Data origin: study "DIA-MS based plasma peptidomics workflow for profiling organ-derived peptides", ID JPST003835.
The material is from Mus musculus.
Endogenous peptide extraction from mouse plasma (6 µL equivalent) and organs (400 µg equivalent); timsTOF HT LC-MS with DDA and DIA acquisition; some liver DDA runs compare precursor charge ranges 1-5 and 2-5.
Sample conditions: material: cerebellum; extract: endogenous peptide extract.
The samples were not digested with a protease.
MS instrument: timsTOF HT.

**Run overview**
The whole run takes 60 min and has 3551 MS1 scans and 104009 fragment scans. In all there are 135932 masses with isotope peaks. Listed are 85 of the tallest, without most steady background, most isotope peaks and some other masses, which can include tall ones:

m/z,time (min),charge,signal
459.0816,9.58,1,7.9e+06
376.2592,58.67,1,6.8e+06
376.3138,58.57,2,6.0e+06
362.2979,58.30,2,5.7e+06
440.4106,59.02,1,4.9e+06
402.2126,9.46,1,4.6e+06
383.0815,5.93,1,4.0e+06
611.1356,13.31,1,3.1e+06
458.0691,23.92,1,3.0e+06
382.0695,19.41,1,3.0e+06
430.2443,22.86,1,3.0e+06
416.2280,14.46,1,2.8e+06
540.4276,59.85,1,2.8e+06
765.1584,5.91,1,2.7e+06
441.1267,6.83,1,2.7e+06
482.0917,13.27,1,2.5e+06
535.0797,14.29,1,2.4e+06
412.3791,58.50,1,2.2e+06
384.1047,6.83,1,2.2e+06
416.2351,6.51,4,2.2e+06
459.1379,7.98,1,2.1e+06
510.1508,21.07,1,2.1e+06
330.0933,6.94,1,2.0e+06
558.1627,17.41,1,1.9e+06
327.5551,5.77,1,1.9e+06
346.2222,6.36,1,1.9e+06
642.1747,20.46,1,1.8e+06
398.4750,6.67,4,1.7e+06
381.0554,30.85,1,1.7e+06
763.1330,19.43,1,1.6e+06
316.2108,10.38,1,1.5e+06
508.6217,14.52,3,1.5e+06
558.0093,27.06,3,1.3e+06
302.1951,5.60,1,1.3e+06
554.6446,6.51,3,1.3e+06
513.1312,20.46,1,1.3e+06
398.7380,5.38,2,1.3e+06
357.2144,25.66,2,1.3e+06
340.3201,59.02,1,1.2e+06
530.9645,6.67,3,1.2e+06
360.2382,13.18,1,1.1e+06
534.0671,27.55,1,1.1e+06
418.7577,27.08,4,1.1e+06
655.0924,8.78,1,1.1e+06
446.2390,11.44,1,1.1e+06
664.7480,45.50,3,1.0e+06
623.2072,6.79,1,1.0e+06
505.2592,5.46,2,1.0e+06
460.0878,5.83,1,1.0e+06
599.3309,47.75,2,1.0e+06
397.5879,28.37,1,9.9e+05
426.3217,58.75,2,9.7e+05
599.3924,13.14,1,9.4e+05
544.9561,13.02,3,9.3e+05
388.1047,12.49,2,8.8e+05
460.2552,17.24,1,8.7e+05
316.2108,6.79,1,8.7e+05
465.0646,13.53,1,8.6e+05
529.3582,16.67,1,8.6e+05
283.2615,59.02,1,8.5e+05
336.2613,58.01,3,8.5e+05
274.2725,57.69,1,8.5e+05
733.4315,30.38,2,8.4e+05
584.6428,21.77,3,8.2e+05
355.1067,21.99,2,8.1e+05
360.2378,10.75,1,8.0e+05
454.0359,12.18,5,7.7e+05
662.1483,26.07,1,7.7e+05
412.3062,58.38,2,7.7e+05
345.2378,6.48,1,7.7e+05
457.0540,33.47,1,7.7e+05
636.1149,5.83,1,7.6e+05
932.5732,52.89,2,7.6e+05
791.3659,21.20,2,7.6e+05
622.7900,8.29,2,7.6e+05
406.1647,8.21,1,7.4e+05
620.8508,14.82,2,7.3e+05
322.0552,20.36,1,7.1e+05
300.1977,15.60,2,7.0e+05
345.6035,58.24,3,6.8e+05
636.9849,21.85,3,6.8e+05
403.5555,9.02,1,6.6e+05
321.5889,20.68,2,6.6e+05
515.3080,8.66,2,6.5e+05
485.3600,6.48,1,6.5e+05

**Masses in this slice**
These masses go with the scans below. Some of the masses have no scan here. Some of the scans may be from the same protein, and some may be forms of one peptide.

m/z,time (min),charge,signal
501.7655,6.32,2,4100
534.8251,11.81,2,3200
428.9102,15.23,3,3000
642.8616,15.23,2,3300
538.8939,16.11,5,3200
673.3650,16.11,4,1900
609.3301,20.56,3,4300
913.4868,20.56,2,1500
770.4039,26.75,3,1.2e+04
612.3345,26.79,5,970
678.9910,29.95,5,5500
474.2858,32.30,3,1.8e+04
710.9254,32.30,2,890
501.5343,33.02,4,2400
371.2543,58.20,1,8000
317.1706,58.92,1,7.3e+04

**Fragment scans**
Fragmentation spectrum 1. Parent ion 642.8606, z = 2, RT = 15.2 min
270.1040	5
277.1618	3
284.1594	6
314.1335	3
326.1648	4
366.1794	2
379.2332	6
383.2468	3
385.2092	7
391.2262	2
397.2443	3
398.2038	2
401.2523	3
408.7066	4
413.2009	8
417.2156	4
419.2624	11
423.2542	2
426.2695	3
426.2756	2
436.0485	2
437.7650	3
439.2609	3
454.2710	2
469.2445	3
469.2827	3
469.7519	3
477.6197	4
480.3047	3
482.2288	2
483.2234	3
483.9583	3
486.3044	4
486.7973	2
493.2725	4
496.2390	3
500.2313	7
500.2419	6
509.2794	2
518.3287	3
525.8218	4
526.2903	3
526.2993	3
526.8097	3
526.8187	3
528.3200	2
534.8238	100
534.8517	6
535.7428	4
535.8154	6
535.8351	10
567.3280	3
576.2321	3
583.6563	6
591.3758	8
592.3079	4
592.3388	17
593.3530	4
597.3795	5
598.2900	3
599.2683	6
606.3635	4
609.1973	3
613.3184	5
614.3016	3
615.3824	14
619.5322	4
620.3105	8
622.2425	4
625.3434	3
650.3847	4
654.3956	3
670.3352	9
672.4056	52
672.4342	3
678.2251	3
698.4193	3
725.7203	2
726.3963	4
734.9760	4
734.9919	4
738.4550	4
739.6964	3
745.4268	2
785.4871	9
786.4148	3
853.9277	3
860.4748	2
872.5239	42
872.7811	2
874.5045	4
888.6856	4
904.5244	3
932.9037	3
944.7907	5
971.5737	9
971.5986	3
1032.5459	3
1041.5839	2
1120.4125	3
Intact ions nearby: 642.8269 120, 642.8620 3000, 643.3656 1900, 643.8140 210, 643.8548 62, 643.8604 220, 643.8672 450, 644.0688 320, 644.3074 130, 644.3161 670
Ions assigned:
419.2624	y4
518.3287	y5
615.3824	y6
672.4056	y7
785.4871	y8
872.5239	y9
971.5986	y10
486.3044	y10^2
534.8238	y11^2
592.3388	y12^2
314.1335	b3
413.2009	b4
500.2313	b5
613.3184	b6
670.3352	b7
526.2903	b11^2
401.2523	y4-H2O
597.3795	y6-H2O
654.3956	y7-H2O
525.8218	y11-H2O^2
482.2288	b5-H2O
385.2092	a4
284.1594	internal PVS
397.2443	internal PVSI
Plausible peptides:
1. TDPVSIGPVGKSK - very strong

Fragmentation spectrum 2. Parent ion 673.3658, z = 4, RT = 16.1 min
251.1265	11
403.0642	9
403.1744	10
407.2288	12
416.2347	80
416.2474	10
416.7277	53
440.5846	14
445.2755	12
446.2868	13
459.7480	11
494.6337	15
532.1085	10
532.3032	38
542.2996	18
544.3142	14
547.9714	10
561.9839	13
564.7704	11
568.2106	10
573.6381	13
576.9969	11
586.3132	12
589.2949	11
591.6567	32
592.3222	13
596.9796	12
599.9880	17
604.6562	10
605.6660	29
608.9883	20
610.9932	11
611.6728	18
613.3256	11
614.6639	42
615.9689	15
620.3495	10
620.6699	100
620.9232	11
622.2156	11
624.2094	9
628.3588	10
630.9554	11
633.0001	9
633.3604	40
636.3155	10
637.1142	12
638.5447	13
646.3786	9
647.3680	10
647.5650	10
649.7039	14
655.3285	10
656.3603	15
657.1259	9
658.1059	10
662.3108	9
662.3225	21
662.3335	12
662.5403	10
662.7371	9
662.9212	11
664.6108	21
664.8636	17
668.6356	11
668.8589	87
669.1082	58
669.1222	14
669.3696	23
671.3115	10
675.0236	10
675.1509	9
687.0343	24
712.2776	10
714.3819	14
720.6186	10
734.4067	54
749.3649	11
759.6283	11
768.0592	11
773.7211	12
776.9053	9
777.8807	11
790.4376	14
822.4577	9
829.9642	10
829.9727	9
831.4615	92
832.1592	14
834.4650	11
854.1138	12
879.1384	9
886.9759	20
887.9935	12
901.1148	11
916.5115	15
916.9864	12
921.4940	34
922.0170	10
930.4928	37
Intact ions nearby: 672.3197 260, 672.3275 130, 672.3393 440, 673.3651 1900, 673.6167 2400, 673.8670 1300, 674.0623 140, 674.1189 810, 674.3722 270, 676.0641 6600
Ions assigned:
445.2755	y4
532.3032	y5
633.3604	y6
734.4067	y7
831.4615	y8
416.2347	y8^2
459.7480	y9^2
687.0343	y18^3
829.9642	b13^2
886.9759	b14^2
591.6567	b14^3
930.4928	b15^2
620.6699	b15^3
407.2288	y8-H2O^2
921.4940	b15-H2O^2
668.8589	precursor-H2O^4
669.1082	precursor-NH3^4
Plausible peptides:
1. LSFRKLFRHKDTENSPTTSANLK - strong

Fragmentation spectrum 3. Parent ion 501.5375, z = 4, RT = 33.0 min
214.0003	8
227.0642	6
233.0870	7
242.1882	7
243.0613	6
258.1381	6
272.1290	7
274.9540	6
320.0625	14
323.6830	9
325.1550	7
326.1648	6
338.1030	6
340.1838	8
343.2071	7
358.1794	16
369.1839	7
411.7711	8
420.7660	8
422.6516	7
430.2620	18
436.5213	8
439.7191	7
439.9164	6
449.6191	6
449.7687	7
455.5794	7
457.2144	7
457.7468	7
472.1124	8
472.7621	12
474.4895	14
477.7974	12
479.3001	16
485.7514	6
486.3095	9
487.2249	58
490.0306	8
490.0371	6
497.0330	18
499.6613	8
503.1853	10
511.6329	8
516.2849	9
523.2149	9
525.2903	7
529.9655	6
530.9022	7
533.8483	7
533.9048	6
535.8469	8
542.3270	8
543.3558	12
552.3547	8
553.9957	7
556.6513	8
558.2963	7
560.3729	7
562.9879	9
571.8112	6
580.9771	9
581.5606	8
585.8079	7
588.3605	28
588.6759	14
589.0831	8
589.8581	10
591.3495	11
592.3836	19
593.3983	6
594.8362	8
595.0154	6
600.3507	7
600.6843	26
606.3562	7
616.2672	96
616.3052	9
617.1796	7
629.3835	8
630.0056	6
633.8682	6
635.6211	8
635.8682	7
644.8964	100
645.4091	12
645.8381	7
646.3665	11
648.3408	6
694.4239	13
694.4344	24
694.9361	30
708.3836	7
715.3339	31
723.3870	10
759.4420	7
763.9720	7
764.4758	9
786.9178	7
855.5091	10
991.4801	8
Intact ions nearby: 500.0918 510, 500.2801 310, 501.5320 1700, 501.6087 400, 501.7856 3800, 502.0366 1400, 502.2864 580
Ions assigned:
588.3605	y9^2
644.8964	y10^2
430.2620	y10^3
694.4344	y11^2
358.1794	b4
487.2249	b5
616.2672	b6
715.3339	b7
600.3507	b16^3
542.3270	y4-NH3
497.0330	precursor-H2O^4
694.9361	y11^2 isotope
Plausible peptides:
1. SRGGEEVLNRAFKKLLW - strong

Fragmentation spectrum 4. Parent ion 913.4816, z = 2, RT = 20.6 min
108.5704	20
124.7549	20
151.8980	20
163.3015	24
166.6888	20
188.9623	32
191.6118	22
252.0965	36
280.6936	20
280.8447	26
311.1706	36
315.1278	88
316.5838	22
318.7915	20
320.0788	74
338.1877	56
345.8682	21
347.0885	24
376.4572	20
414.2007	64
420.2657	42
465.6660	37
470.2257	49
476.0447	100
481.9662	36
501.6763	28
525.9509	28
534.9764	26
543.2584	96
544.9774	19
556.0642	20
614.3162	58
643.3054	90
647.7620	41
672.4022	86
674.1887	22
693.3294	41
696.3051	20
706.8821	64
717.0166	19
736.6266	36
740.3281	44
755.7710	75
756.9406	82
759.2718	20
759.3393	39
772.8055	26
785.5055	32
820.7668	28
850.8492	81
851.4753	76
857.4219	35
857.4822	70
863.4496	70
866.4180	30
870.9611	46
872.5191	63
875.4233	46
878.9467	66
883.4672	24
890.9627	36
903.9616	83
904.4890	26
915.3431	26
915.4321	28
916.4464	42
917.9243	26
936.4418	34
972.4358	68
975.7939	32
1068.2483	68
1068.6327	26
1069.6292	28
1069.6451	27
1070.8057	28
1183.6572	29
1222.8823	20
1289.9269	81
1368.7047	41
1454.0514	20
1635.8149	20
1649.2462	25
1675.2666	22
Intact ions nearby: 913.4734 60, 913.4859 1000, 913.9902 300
Ions assigned:
672.4022	y7
872.5191	y9
1068.6327	y11
1183.6572	y12
706.8821	y14^2
315.1278	b3
414.2007	b4
643.3054	b6
740.3281	b7-H2O
936.4418	b9-H2O
904.4890	precursor-H2O^2
1069.6292	y11 isotope
1069.6451	y11 isotope
Plausible peptides:
1. DAQVQTDPVSIGPVGKSK - strong

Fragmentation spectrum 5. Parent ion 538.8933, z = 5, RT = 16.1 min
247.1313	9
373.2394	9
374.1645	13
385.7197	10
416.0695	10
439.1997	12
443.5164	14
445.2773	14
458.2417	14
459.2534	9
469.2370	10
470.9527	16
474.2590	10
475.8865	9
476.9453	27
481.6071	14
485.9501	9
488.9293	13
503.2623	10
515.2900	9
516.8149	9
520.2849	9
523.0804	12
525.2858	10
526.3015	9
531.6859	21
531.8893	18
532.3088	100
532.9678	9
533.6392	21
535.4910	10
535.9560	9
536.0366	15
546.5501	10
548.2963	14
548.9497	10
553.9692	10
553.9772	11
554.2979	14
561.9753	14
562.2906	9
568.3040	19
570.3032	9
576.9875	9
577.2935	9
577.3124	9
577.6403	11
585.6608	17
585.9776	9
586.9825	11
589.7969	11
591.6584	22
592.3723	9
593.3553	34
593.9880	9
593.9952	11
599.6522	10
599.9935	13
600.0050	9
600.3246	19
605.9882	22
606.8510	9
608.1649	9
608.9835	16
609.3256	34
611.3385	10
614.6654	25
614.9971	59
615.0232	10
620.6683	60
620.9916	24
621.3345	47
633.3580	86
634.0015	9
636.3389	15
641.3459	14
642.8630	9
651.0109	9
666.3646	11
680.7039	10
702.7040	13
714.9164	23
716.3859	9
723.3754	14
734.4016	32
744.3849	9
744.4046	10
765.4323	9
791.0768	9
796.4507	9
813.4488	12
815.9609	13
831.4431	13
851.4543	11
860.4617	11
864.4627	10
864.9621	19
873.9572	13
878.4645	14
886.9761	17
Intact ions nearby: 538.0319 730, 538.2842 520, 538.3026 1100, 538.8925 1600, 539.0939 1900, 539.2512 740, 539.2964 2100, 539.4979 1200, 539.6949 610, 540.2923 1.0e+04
Same neutral mass as scan 2, in a different charge state and at about the same time. The peaks in common include scan 2's b14^2, b14^3, b15^3, y4, y5, y6 and y7.
Ions assigned:
445.2773	y4
532.3088	y5
633.3580	y6
734.4016	y7
373.2394	b6^2
593.3553	b9^2
714.9164	b11^2
476.9453	b11^3
765.4323	b12^2
886.9761	b14^2
591.6584	b14^3
620.6683	b15^3
515.2900	y5-NH3
716.3859	y7-H2O
813.4488	y8-H2O
878.4645	b14-NH3^2
535.4910	precursor-NH3^5
374.1645	internal TSAN
Plausible peptides:
1. LSFRKLFRHKDTENSPTTSANLK - strong

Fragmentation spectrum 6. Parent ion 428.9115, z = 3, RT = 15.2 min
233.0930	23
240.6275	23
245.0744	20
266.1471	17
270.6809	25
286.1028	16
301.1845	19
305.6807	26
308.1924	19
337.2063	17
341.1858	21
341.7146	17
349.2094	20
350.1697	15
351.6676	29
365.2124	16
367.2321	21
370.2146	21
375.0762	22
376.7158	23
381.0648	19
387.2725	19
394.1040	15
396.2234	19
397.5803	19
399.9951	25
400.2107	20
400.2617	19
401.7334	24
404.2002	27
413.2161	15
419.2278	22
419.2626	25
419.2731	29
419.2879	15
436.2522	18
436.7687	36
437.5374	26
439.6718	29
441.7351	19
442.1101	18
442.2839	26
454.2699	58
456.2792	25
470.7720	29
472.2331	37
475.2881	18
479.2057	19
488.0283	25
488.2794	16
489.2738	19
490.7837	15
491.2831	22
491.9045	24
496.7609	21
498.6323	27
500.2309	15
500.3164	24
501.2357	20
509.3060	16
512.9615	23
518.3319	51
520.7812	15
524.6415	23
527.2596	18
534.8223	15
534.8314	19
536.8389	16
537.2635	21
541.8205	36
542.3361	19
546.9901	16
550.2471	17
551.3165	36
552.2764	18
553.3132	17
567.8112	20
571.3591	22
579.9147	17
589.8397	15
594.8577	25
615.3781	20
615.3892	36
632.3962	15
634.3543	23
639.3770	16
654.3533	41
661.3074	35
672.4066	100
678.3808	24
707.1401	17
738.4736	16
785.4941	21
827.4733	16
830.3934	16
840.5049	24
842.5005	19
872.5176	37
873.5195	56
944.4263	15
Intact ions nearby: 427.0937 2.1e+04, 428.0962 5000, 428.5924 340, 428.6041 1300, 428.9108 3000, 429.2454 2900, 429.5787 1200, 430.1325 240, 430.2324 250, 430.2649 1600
Same neutral mass as scan 1, at another charge and at about the same time. The peaks in common include scan 1's b5, y4, y5, y6, y7, y8, y9 and y11^2.
Ions assigned:
419.2626	y4
518.3319	y5
615.3781	y6
308.1924	y6^2
672.4066	y7
785.4941	y8
872.5176	y9
436.7687	y9^2
534.8223	y11^2
500.2309	b5
500.3164	y5-H2O
Plausible peptides:
1. TDPVSIGPVGKSK - very strong

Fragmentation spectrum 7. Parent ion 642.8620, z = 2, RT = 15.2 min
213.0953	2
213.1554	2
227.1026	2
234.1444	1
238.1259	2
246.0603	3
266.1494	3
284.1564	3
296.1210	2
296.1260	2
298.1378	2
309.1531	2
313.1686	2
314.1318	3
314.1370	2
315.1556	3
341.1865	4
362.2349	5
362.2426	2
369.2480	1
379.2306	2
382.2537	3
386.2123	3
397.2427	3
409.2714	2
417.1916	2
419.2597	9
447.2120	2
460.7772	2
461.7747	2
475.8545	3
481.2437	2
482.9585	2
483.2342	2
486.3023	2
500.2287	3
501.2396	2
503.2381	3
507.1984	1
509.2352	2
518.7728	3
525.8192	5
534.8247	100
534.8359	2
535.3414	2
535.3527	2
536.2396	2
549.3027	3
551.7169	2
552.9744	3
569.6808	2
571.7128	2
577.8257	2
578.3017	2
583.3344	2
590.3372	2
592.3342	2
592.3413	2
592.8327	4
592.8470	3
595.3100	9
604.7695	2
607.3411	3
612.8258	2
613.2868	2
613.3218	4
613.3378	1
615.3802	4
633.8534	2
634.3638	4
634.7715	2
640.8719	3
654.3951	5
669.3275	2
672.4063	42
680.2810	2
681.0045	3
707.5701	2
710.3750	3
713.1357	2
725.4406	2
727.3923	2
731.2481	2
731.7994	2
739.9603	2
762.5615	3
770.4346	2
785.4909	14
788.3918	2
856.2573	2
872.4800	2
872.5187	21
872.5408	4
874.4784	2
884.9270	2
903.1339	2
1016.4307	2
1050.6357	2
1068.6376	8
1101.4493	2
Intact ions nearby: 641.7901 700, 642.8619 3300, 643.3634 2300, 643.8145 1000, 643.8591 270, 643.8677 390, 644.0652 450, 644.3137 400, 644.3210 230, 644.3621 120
The same precursor as scan 1 and at about the same time. Recurring here: scan 1's y4, y6, y7, y8, y9, y10^2, y11^2 and y12^2.
Ions assigned:
234.1444	y2
362.2426	y3
419.2597	y4
615.3802	y6
672.4063	y7
785.4909	y8
872.5187	y9
486.3023	y10^2
1068.6376	y11
534.8247	y11^2
592.3342	y12^2
314.1370	b3
500.2287	b5
613.3218	b6
654.3951	y7-H2O
1050.6357	y11-H2O
525.8192	y11-H2O^2
583.3344	y12-H2O^2
296.1260	b3-H2O
595.3100	b6-H2O
633.8534	precursor-H2O^2
397.2427	internal PVSI
Plausible peptides:
1. TDPVSIGPVGKSK - very strong

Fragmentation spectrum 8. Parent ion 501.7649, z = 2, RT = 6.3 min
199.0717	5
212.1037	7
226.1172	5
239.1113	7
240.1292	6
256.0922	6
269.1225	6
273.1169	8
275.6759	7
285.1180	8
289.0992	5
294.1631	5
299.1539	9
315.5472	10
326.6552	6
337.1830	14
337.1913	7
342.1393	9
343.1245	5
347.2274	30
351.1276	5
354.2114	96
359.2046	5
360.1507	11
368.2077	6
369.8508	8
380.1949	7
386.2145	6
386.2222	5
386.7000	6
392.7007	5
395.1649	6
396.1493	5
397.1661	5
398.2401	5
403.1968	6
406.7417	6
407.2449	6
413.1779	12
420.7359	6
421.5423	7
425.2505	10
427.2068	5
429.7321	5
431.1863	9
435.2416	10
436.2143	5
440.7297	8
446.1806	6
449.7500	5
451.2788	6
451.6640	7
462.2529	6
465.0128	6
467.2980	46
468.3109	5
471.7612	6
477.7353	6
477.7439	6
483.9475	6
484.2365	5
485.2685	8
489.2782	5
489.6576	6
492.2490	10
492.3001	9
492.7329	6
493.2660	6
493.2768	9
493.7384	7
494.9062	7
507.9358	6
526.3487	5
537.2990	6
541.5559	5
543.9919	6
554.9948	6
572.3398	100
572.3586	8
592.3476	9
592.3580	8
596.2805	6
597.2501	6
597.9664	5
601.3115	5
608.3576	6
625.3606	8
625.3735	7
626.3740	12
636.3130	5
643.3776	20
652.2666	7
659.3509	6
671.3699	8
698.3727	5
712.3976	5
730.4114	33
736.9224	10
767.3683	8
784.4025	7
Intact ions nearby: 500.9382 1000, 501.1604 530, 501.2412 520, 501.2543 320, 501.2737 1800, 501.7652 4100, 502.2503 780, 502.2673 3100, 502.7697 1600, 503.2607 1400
Ions assigned:
347.2274	y3
572.3398	y5
643.3776	y6
730.4114	y7
429.7321	y8^2
273.1169	b3
360.1507	b4
431.1863	b5
784.4025	b8
392.7007	b8^2
625.3606	y6-H2O
712.3976	y7-H2O
420.7359	y8-H2O^2
256.0922	b3-NH3
342.1393	b4-H2O
343.1245	b4-NH3
413.1779	b5-H2O
767.3683	b8-NH3
440.7297	b9-NH3^2
354.2114	internal PQK
425.2505	internal APQK
467.2980	internal PQKL
Plausible peptides:
1. SGQSAPQKLS - very strong

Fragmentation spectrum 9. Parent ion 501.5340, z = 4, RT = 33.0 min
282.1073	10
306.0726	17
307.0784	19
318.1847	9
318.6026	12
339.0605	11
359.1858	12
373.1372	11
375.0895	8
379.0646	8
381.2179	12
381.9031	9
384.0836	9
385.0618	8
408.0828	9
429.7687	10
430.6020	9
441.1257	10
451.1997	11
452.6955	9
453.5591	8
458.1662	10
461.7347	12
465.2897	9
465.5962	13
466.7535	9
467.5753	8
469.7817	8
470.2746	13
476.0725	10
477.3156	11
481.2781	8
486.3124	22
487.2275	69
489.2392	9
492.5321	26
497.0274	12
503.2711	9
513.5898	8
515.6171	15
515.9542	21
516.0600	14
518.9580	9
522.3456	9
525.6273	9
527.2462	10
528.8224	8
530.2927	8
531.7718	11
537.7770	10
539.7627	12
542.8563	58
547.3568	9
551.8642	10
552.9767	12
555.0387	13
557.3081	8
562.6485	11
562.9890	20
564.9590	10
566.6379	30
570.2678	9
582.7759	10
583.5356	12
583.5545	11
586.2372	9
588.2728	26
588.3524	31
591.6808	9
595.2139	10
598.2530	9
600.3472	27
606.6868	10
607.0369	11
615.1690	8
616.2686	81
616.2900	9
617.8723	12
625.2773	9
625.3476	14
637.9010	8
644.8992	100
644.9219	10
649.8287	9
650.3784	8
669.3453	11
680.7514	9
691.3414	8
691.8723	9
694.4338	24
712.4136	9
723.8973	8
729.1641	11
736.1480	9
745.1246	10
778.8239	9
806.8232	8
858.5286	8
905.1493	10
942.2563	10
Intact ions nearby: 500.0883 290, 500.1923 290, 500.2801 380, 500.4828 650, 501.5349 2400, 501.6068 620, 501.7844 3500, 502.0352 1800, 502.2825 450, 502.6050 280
Same precursor as scan 3 and at about the same time. Shared peaks include scan 3's b5, b6, b16^3, y9^2, y10^2 and y11^2.
Ions assigned:
318.1847	y2
588.3524	y9^2
644.8992	y10^2
694.4338	y11^2
487.2275	b5
616.2686	b6
562.6485	b15^3
600.3472	b16^3
598.2530	b6-H2O
649.8287	b12-H2O^2
588.2728	a6
497.0274	precursor-H2O^4
373.1372	internal GGEE
Plausible peptides:
1. SRGGEEVLNRAFKKLLW - strong

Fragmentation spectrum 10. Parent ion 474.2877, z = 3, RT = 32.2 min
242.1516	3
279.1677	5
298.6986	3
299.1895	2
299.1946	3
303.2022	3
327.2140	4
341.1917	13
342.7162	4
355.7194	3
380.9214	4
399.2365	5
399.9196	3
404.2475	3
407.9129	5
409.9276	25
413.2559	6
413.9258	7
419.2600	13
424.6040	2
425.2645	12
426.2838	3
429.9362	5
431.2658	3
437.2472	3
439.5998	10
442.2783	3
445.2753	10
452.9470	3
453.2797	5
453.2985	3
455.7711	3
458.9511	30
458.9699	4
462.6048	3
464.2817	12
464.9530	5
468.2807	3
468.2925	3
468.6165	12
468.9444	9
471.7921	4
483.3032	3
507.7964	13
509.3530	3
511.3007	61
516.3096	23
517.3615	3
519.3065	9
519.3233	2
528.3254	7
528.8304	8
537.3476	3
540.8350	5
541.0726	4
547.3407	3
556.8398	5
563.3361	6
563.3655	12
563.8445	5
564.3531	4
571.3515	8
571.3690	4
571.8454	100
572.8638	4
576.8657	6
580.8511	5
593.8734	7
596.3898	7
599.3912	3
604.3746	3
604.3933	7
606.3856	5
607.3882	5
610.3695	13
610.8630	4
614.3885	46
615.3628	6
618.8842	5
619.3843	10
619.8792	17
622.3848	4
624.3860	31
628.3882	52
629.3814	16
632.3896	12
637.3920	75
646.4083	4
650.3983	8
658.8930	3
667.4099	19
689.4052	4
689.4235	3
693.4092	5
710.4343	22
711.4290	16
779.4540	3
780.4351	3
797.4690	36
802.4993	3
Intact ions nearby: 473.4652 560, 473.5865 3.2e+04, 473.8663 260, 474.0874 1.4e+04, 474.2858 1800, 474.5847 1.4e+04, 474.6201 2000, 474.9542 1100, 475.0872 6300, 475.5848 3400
Ions assigned:
279.1677	y2
563.3655	y4
710.4343	y5
355.7194	y5^2
797.4690	y6
399.2365	y6^2
455.7711	y7^2
540.8350	y9^2
618.8842	y10^2
667.4099	y11^2
445.2753	y11^3
341.1917	b3
511.3007	b5
624.3860	b6
711.4290	b7
507.7964	b9^2
571.8454	b10^2
628.3882	b11^2
779.4540	y6-H2O
780.4351	y6-NH3
610.3695	y10-NH3^2
658.8930	y11-NH3^2
437.2472	b4-NH3
693.4092	b7-H2O
563.3361	b10-NH3^2
619.3843	b11-H2O^2
619.8792	b11-NH3^2
483.3032	a5
596.3898	a6
468.2807	precursor-H2O^3
468.6165	precursor-NH3^3
327.2140	internal RLG
519.3065	internal SFRK
537.3476	internal PRLGL
Plausible peptides:
1. SPRLGLSFRKLF - very strong

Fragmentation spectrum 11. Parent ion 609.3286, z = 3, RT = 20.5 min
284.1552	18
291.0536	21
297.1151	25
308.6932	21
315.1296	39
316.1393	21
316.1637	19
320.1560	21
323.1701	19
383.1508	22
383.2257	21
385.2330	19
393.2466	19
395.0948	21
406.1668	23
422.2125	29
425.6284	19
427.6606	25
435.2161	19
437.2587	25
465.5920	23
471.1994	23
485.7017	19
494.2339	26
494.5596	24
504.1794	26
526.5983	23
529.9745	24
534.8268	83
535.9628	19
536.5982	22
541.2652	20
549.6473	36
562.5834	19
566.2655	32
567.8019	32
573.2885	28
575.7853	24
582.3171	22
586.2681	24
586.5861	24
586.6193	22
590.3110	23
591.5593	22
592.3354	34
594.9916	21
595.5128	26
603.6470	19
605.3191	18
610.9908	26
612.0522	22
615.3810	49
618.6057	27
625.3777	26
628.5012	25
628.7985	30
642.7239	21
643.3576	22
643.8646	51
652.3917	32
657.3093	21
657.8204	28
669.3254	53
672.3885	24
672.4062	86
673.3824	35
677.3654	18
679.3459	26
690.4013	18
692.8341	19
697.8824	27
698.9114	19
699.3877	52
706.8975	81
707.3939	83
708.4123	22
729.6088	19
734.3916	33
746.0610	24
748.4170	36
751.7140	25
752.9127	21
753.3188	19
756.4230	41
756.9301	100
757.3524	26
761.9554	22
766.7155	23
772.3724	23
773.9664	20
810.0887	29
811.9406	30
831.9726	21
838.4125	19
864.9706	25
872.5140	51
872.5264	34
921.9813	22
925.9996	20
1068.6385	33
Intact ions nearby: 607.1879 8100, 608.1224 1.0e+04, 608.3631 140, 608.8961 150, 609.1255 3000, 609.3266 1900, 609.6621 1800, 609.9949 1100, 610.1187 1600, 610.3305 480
Same neutral mass as scan 4, at another charge and at about the same time. The peaks in common include that scan's b3, y7, y9 and y11.
Ions assigned:
615.3810	y6
672.4062	y7
393.2466	y8^2
872.5140	y9
1068.6385	y11
534.8268	y11^2
592.3354	y12^2
756.4230	y15^2
315.1296	b3
697.8824	y14-H2O^2
811.9406	y16-NH3^2
297.1151	b3-H2O
603.6470	precursor-NH3^3
Plausible peptides:
1. DAQVQTDPVSIGPVGKSK - strong

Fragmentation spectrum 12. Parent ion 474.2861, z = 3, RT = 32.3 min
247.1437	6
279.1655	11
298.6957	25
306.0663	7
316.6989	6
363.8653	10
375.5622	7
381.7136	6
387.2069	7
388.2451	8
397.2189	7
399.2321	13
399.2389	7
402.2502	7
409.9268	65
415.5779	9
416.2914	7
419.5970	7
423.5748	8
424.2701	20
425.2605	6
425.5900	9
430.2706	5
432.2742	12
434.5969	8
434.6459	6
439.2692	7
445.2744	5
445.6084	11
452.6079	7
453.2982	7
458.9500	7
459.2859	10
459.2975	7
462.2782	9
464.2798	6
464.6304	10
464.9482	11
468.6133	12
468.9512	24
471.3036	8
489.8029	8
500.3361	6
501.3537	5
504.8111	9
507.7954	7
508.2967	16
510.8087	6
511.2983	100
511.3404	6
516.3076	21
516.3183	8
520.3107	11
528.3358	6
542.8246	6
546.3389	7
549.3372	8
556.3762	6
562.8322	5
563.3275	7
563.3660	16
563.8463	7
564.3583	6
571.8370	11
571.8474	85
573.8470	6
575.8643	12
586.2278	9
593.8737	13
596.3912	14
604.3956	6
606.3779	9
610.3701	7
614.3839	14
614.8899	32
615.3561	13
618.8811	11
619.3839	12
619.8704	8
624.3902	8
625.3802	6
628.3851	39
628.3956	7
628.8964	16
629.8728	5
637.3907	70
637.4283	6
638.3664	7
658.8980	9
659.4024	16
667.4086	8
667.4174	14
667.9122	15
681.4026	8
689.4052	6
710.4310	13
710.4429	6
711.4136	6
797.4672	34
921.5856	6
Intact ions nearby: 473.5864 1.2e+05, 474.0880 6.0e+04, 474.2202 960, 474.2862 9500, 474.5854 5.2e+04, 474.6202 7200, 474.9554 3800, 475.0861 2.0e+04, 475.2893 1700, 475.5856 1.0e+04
Same precursor as scan 10 and at about the same time. The peaks in common include scan 10's b11^2, y4, y5, y6, y6^2, y10^2, y11^2 and y11^3.
Ions assigned:
563.3660	y4
710.4310	y5
797.4672	y6
399.2389	y6^2
618.8811	y10^2
667.4086	y11^2
445.2744	y11^3
511.2983	b5
711.4136	b7
507.7954	b9^2
571.8474	b10^2
628.3851	b11^2
546.3389	y4-NH3
610.3701	y10-NH3^2
658.8980	y11-NH3^2
606.3779	b6-H2O
562.8322	b10-H2O^2
563.3275	b10-NH3^2
619.3839	b11-H2O^2
619.8704	b11-NH3^2
468.6133	precursor-NH3^3
432.2742	internal FRK
Plausible peptides:
1. SPRLGLSFRKLF - very strong

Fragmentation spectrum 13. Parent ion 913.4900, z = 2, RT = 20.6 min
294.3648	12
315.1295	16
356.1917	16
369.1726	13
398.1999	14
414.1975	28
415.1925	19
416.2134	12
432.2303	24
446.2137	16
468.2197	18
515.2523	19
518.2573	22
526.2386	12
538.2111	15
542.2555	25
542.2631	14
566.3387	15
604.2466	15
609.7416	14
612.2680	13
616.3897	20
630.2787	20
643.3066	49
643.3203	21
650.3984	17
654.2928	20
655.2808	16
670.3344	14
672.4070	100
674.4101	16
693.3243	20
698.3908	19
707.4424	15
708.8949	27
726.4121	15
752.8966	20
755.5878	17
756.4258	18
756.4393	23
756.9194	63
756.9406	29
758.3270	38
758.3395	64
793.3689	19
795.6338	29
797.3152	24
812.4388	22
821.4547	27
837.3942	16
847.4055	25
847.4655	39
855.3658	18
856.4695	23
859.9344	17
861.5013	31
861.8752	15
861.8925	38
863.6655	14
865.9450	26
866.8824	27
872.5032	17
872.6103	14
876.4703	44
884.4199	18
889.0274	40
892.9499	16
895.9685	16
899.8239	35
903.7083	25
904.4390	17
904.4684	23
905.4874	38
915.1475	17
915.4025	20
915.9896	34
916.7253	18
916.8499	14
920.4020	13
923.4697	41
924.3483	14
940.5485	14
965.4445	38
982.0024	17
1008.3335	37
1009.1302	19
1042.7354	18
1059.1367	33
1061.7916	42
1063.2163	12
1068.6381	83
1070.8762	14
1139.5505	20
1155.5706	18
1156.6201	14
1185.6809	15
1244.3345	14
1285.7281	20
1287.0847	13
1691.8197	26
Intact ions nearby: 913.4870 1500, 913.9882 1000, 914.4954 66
The same neutral mass as scan 11, at another charge and at about the same time. Recurring here: scan 11's b3, y7, y9, y11 and y15^2.
Ions assigned:
672.4070	y7
872.5032	y9
1068.6381	y11
756.4258	y15^2
315.1295	b3
414.1975	b4
542.2555	b5
643.3066	b6
758.3270	b7
847.4655	y17-NH3^2
904.4684	precursor-H2O^2
Plausible peptides:
1. DAQVQTDPVSIGPVGKSK - strong

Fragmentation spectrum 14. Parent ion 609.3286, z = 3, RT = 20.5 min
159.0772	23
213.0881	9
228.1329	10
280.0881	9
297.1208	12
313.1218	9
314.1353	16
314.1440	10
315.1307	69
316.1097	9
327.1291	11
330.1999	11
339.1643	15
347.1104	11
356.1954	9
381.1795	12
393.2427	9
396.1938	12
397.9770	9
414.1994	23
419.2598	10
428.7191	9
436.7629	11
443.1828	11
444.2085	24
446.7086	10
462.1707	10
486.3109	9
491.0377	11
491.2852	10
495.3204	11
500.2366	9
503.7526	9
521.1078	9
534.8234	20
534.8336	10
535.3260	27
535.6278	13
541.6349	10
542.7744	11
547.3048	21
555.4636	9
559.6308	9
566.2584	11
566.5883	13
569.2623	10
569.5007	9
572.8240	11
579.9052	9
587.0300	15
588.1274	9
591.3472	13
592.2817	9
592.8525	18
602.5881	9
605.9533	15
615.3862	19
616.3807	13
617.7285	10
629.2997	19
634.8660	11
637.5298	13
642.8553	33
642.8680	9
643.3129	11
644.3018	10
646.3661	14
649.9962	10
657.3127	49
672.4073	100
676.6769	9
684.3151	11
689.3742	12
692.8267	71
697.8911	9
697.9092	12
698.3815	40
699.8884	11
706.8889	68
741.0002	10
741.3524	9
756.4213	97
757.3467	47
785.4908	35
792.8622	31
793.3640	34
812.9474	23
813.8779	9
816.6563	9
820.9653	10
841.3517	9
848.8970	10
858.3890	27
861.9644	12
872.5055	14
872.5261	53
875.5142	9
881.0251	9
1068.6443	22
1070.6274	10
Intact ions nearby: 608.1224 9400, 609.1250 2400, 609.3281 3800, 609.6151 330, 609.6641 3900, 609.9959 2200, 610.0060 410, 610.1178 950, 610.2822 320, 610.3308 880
The same precursor as scan 11 and at about the same time. The peaks in common include scan 11's b3, y6, y7, y8^2, y9, y11, y11^2 and y15^2.
Ions assigned:
419.2598	y4
615.3862	y6
672.4073	y7
785.4908	y8
393.2427	y8^2
872.5261	y9
436.7629	y9^2
1068.6443	y11
534.8234	y11^2
642.8553	y13^2
706.8889	y14^2
756.4213	y15^2
547.3048	y16^3
315.1307	b3
414.1994	b4
643.3129	b6
697.8911	y14-H2O^2
698.3815	y14-NH3^2
297.1208	b3-H2O
396.1938	b4-H2O
159.0772	a2
314.1353	internal TDP
356.1954	internal QVQ
444.2085	internal VQTD
Plausible peptides:
1. DAQVQTDPVSIGPVGKSK - very strong

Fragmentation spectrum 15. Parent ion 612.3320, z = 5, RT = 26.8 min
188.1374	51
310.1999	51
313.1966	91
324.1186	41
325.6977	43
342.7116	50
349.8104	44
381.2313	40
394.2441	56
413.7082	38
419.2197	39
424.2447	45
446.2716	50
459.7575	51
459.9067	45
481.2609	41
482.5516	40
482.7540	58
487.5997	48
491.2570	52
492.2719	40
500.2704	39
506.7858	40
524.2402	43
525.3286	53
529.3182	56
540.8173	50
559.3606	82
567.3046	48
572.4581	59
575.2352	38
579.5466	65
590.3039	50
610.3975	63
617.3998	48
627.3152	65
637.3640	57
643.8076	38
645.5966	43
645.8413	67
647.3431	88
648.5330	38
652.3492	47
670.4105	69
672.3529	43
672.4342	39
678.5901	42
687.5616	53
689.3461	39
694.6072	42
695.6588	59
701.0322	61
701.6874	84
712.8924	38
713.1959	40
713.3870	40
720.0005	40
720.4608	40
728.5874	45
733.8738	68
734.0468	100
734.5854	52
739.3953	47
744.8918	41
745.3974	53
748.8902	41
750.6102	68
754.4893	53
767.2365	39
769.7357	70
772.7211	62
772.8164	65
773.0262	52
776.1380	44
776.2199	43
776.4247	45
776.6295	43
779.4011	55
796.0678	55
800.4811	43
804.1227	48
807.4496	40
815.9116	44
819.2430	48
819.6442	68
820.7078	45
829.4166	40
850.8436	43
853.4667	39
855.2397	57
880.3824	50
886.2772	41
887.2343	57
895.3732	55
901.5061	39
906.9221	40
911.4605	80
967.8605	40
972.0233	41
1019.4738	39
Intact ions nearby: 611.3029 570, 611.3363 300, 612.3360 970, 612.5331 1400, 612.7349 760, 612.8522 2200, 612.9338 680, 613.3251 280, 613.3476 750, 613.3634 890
Ions assigned: -
Plausible peptides: no confident match

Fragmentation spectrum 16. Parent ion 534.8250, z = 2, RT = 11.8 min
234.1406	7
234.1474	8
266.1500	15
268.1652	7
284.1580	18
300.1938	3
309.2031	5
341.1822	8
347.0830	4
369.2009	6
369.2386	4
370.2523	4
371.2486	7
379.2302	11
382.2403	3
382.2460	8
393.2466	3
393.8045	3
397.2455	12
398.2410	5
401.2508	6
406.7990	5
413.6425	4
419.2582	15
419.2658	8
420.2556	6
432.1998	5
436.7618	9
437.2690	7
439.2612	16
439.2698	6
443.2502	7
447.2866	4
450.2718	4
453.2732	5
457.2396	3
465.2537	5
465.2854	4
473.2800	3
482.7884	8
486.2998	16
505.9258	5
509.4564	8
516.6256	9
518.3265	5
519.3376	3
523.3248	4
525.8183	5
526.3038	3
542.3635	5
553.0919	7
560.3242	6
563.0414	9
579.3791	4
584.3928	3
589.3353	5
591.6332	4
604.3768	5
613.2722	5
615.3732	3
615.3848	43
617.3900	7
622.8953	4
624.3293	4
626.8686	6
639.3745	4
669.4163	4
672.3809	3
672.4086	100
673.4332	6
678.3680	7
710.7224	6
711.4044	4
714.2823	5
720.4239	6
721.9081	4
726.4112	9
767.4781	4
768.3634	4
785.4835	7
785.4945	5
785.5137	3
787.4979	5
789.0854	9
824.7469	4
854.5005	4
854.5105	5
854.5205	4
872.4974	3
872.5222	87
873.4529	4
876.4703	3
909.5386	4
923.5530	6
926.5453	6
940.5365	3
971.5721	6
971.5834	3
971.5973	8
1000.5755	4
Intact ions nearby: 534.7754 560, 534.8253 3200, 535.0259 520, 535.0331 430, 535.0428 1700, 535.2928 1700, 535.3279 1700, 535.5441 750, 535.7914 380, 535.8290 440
Compared with scan 1, the neutral mass is about 216.07 Da lighter. Recurring here: scan 1's y4, y5, y6, y7, y8, y9, y10 and y10^2. Moved by the same mass: that scan's b5 to 284.1580 (b3 here), b6 to 397.2455 (b4 here).
Ions assigned:
234.1474	y2
419.2582	y4
518.3265	y5
615.3848	y6
672.4086	y7
785.4835	y8
393.2466	y8^2
872.5222	y9
436.7618	y9^2
971.5834	y10
486.2998	y10^2
284.1580	b3
397.2455	b4
401.2508	y4-H2O
767.4781	y8-H2O
854.5105	y9-H2O
266.1500	b3-H2O
379.2302	b4-H2O
525.8183	precursor-H2O^2
526.3038	precursor-NH3^2
268.1652	internal IGP
382.2460	internal PVGK
Plausible peptides:
1. PVSIGPVGKSK - very strong

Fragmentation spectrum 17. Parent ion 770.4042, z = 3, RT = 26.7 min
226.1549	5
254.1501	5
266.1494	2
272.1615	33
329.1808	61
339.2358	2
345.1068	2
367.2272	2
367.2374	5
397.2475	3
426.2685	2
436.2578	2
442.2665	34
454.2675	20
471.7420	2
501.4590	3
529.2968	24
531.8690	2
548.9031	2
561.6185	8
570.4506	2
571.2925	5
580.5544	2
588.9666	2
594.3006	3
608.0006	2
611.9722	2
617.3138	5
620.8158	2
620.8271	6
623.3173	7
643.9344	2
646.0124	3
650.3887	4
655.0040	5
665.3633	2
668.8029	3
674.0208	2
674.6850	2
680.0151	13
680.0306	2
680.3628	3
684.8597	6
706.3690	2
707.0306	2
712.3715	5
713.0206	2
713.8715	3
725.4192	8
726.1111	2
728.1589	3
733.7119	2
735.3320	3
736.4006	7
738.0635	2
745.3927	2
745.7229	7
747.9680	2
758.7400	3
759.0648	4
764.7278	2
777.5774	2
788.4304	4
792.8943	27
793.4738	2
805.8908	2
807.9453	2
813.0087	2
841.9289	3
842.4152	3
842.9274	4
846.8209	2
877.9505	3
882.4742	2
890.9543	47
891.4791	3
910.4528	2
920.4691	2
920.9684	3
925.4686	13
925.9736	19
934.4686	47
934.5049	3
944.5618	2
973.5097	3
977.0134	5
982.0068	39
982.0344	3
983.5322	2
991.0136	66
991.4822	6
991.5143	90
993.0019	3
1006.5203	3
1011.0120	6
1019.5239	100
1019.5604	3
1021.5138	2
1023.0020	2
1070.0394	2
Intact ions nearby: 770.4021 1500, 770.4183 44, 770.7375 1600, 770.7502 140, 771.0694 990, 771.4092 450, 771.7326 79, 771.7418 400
Ions assigned:
272.1615	y3
329.1808	y4
442.2665	y5
529.2968	y6
725.4192	y8
993.0019	y19^2
1070.0394	y21^2
471.7420	b9^2
571.2925	b11^2
620.8271	b12^2
684.8597	b13^2
792.8943	b15^2
890.9543	b17^2
934.4686	b18^2
991.0136	b19^2
1019.5239	b20^2
254.1501	y3-H2O
436.2578	b5-NH3
982.0068	b19-H2O^2
1011.0120	b20-NH3^2
764.7278	precursor-NH3^3
226.1549	internal PK
397.2475	internal PVSI
454.2675	internal PVSIG
991.5143	b19^2 isotope
Plausible peptides:
1. GLGPKRMSDAQVQTDPVSIGPVG - very strong

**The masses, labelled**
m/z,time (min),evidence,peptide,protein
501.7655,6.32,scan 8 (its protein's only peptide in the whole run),SGQSAPQKLS,Smarca2 (rests on one peptide)
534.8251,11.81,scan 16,PVSIGPVGKSK,Bcas1
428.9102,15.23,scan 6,TDPVSIGPVGKSK,Bcas1
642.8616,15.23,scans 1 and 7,TDPVSIGPVGKSK,Bcas1
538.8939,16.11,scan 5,LSFRKLFRHKDTENSPTTSANLK,Bcas1
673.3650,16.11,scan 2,LSFRKLFRHKDTENSPTTSANLK,Bcas1
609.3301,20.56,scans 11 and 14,DAQVQTDPVSIGPVGKSK,Bcas1
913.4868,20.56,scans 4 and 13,DAQVQTDPVSIGPVGKSK,Bcas1
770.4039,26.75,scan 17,GLGPKRMSDAQVQTDPVSIGPVG,Bcas1
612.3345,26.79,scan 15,not assigned,-
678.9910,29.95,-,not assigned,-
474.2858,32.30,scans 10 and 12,SPRLGLSFRKLF,Bcas1
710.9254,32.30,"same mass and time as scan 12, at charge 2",SPRLGLSFRKLF,Bcas1
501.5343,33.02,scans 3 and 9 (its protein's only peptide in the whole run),SRGGEEVLNRAFKKLLW,Synj2 (rests on one peptide)
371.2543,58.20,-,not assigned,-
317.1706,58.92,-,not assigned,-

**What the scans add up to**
- Scans 1, 2, 4, 5, 6, 7, 10, 11, 12, 13, 14, 16 and 17: 6 peptides of Breast carcinoma-amplified sequence 1 homolog (Bcas1, Q80YN3). These scans cover residues 341-368 and 608-633 of its 633 residues.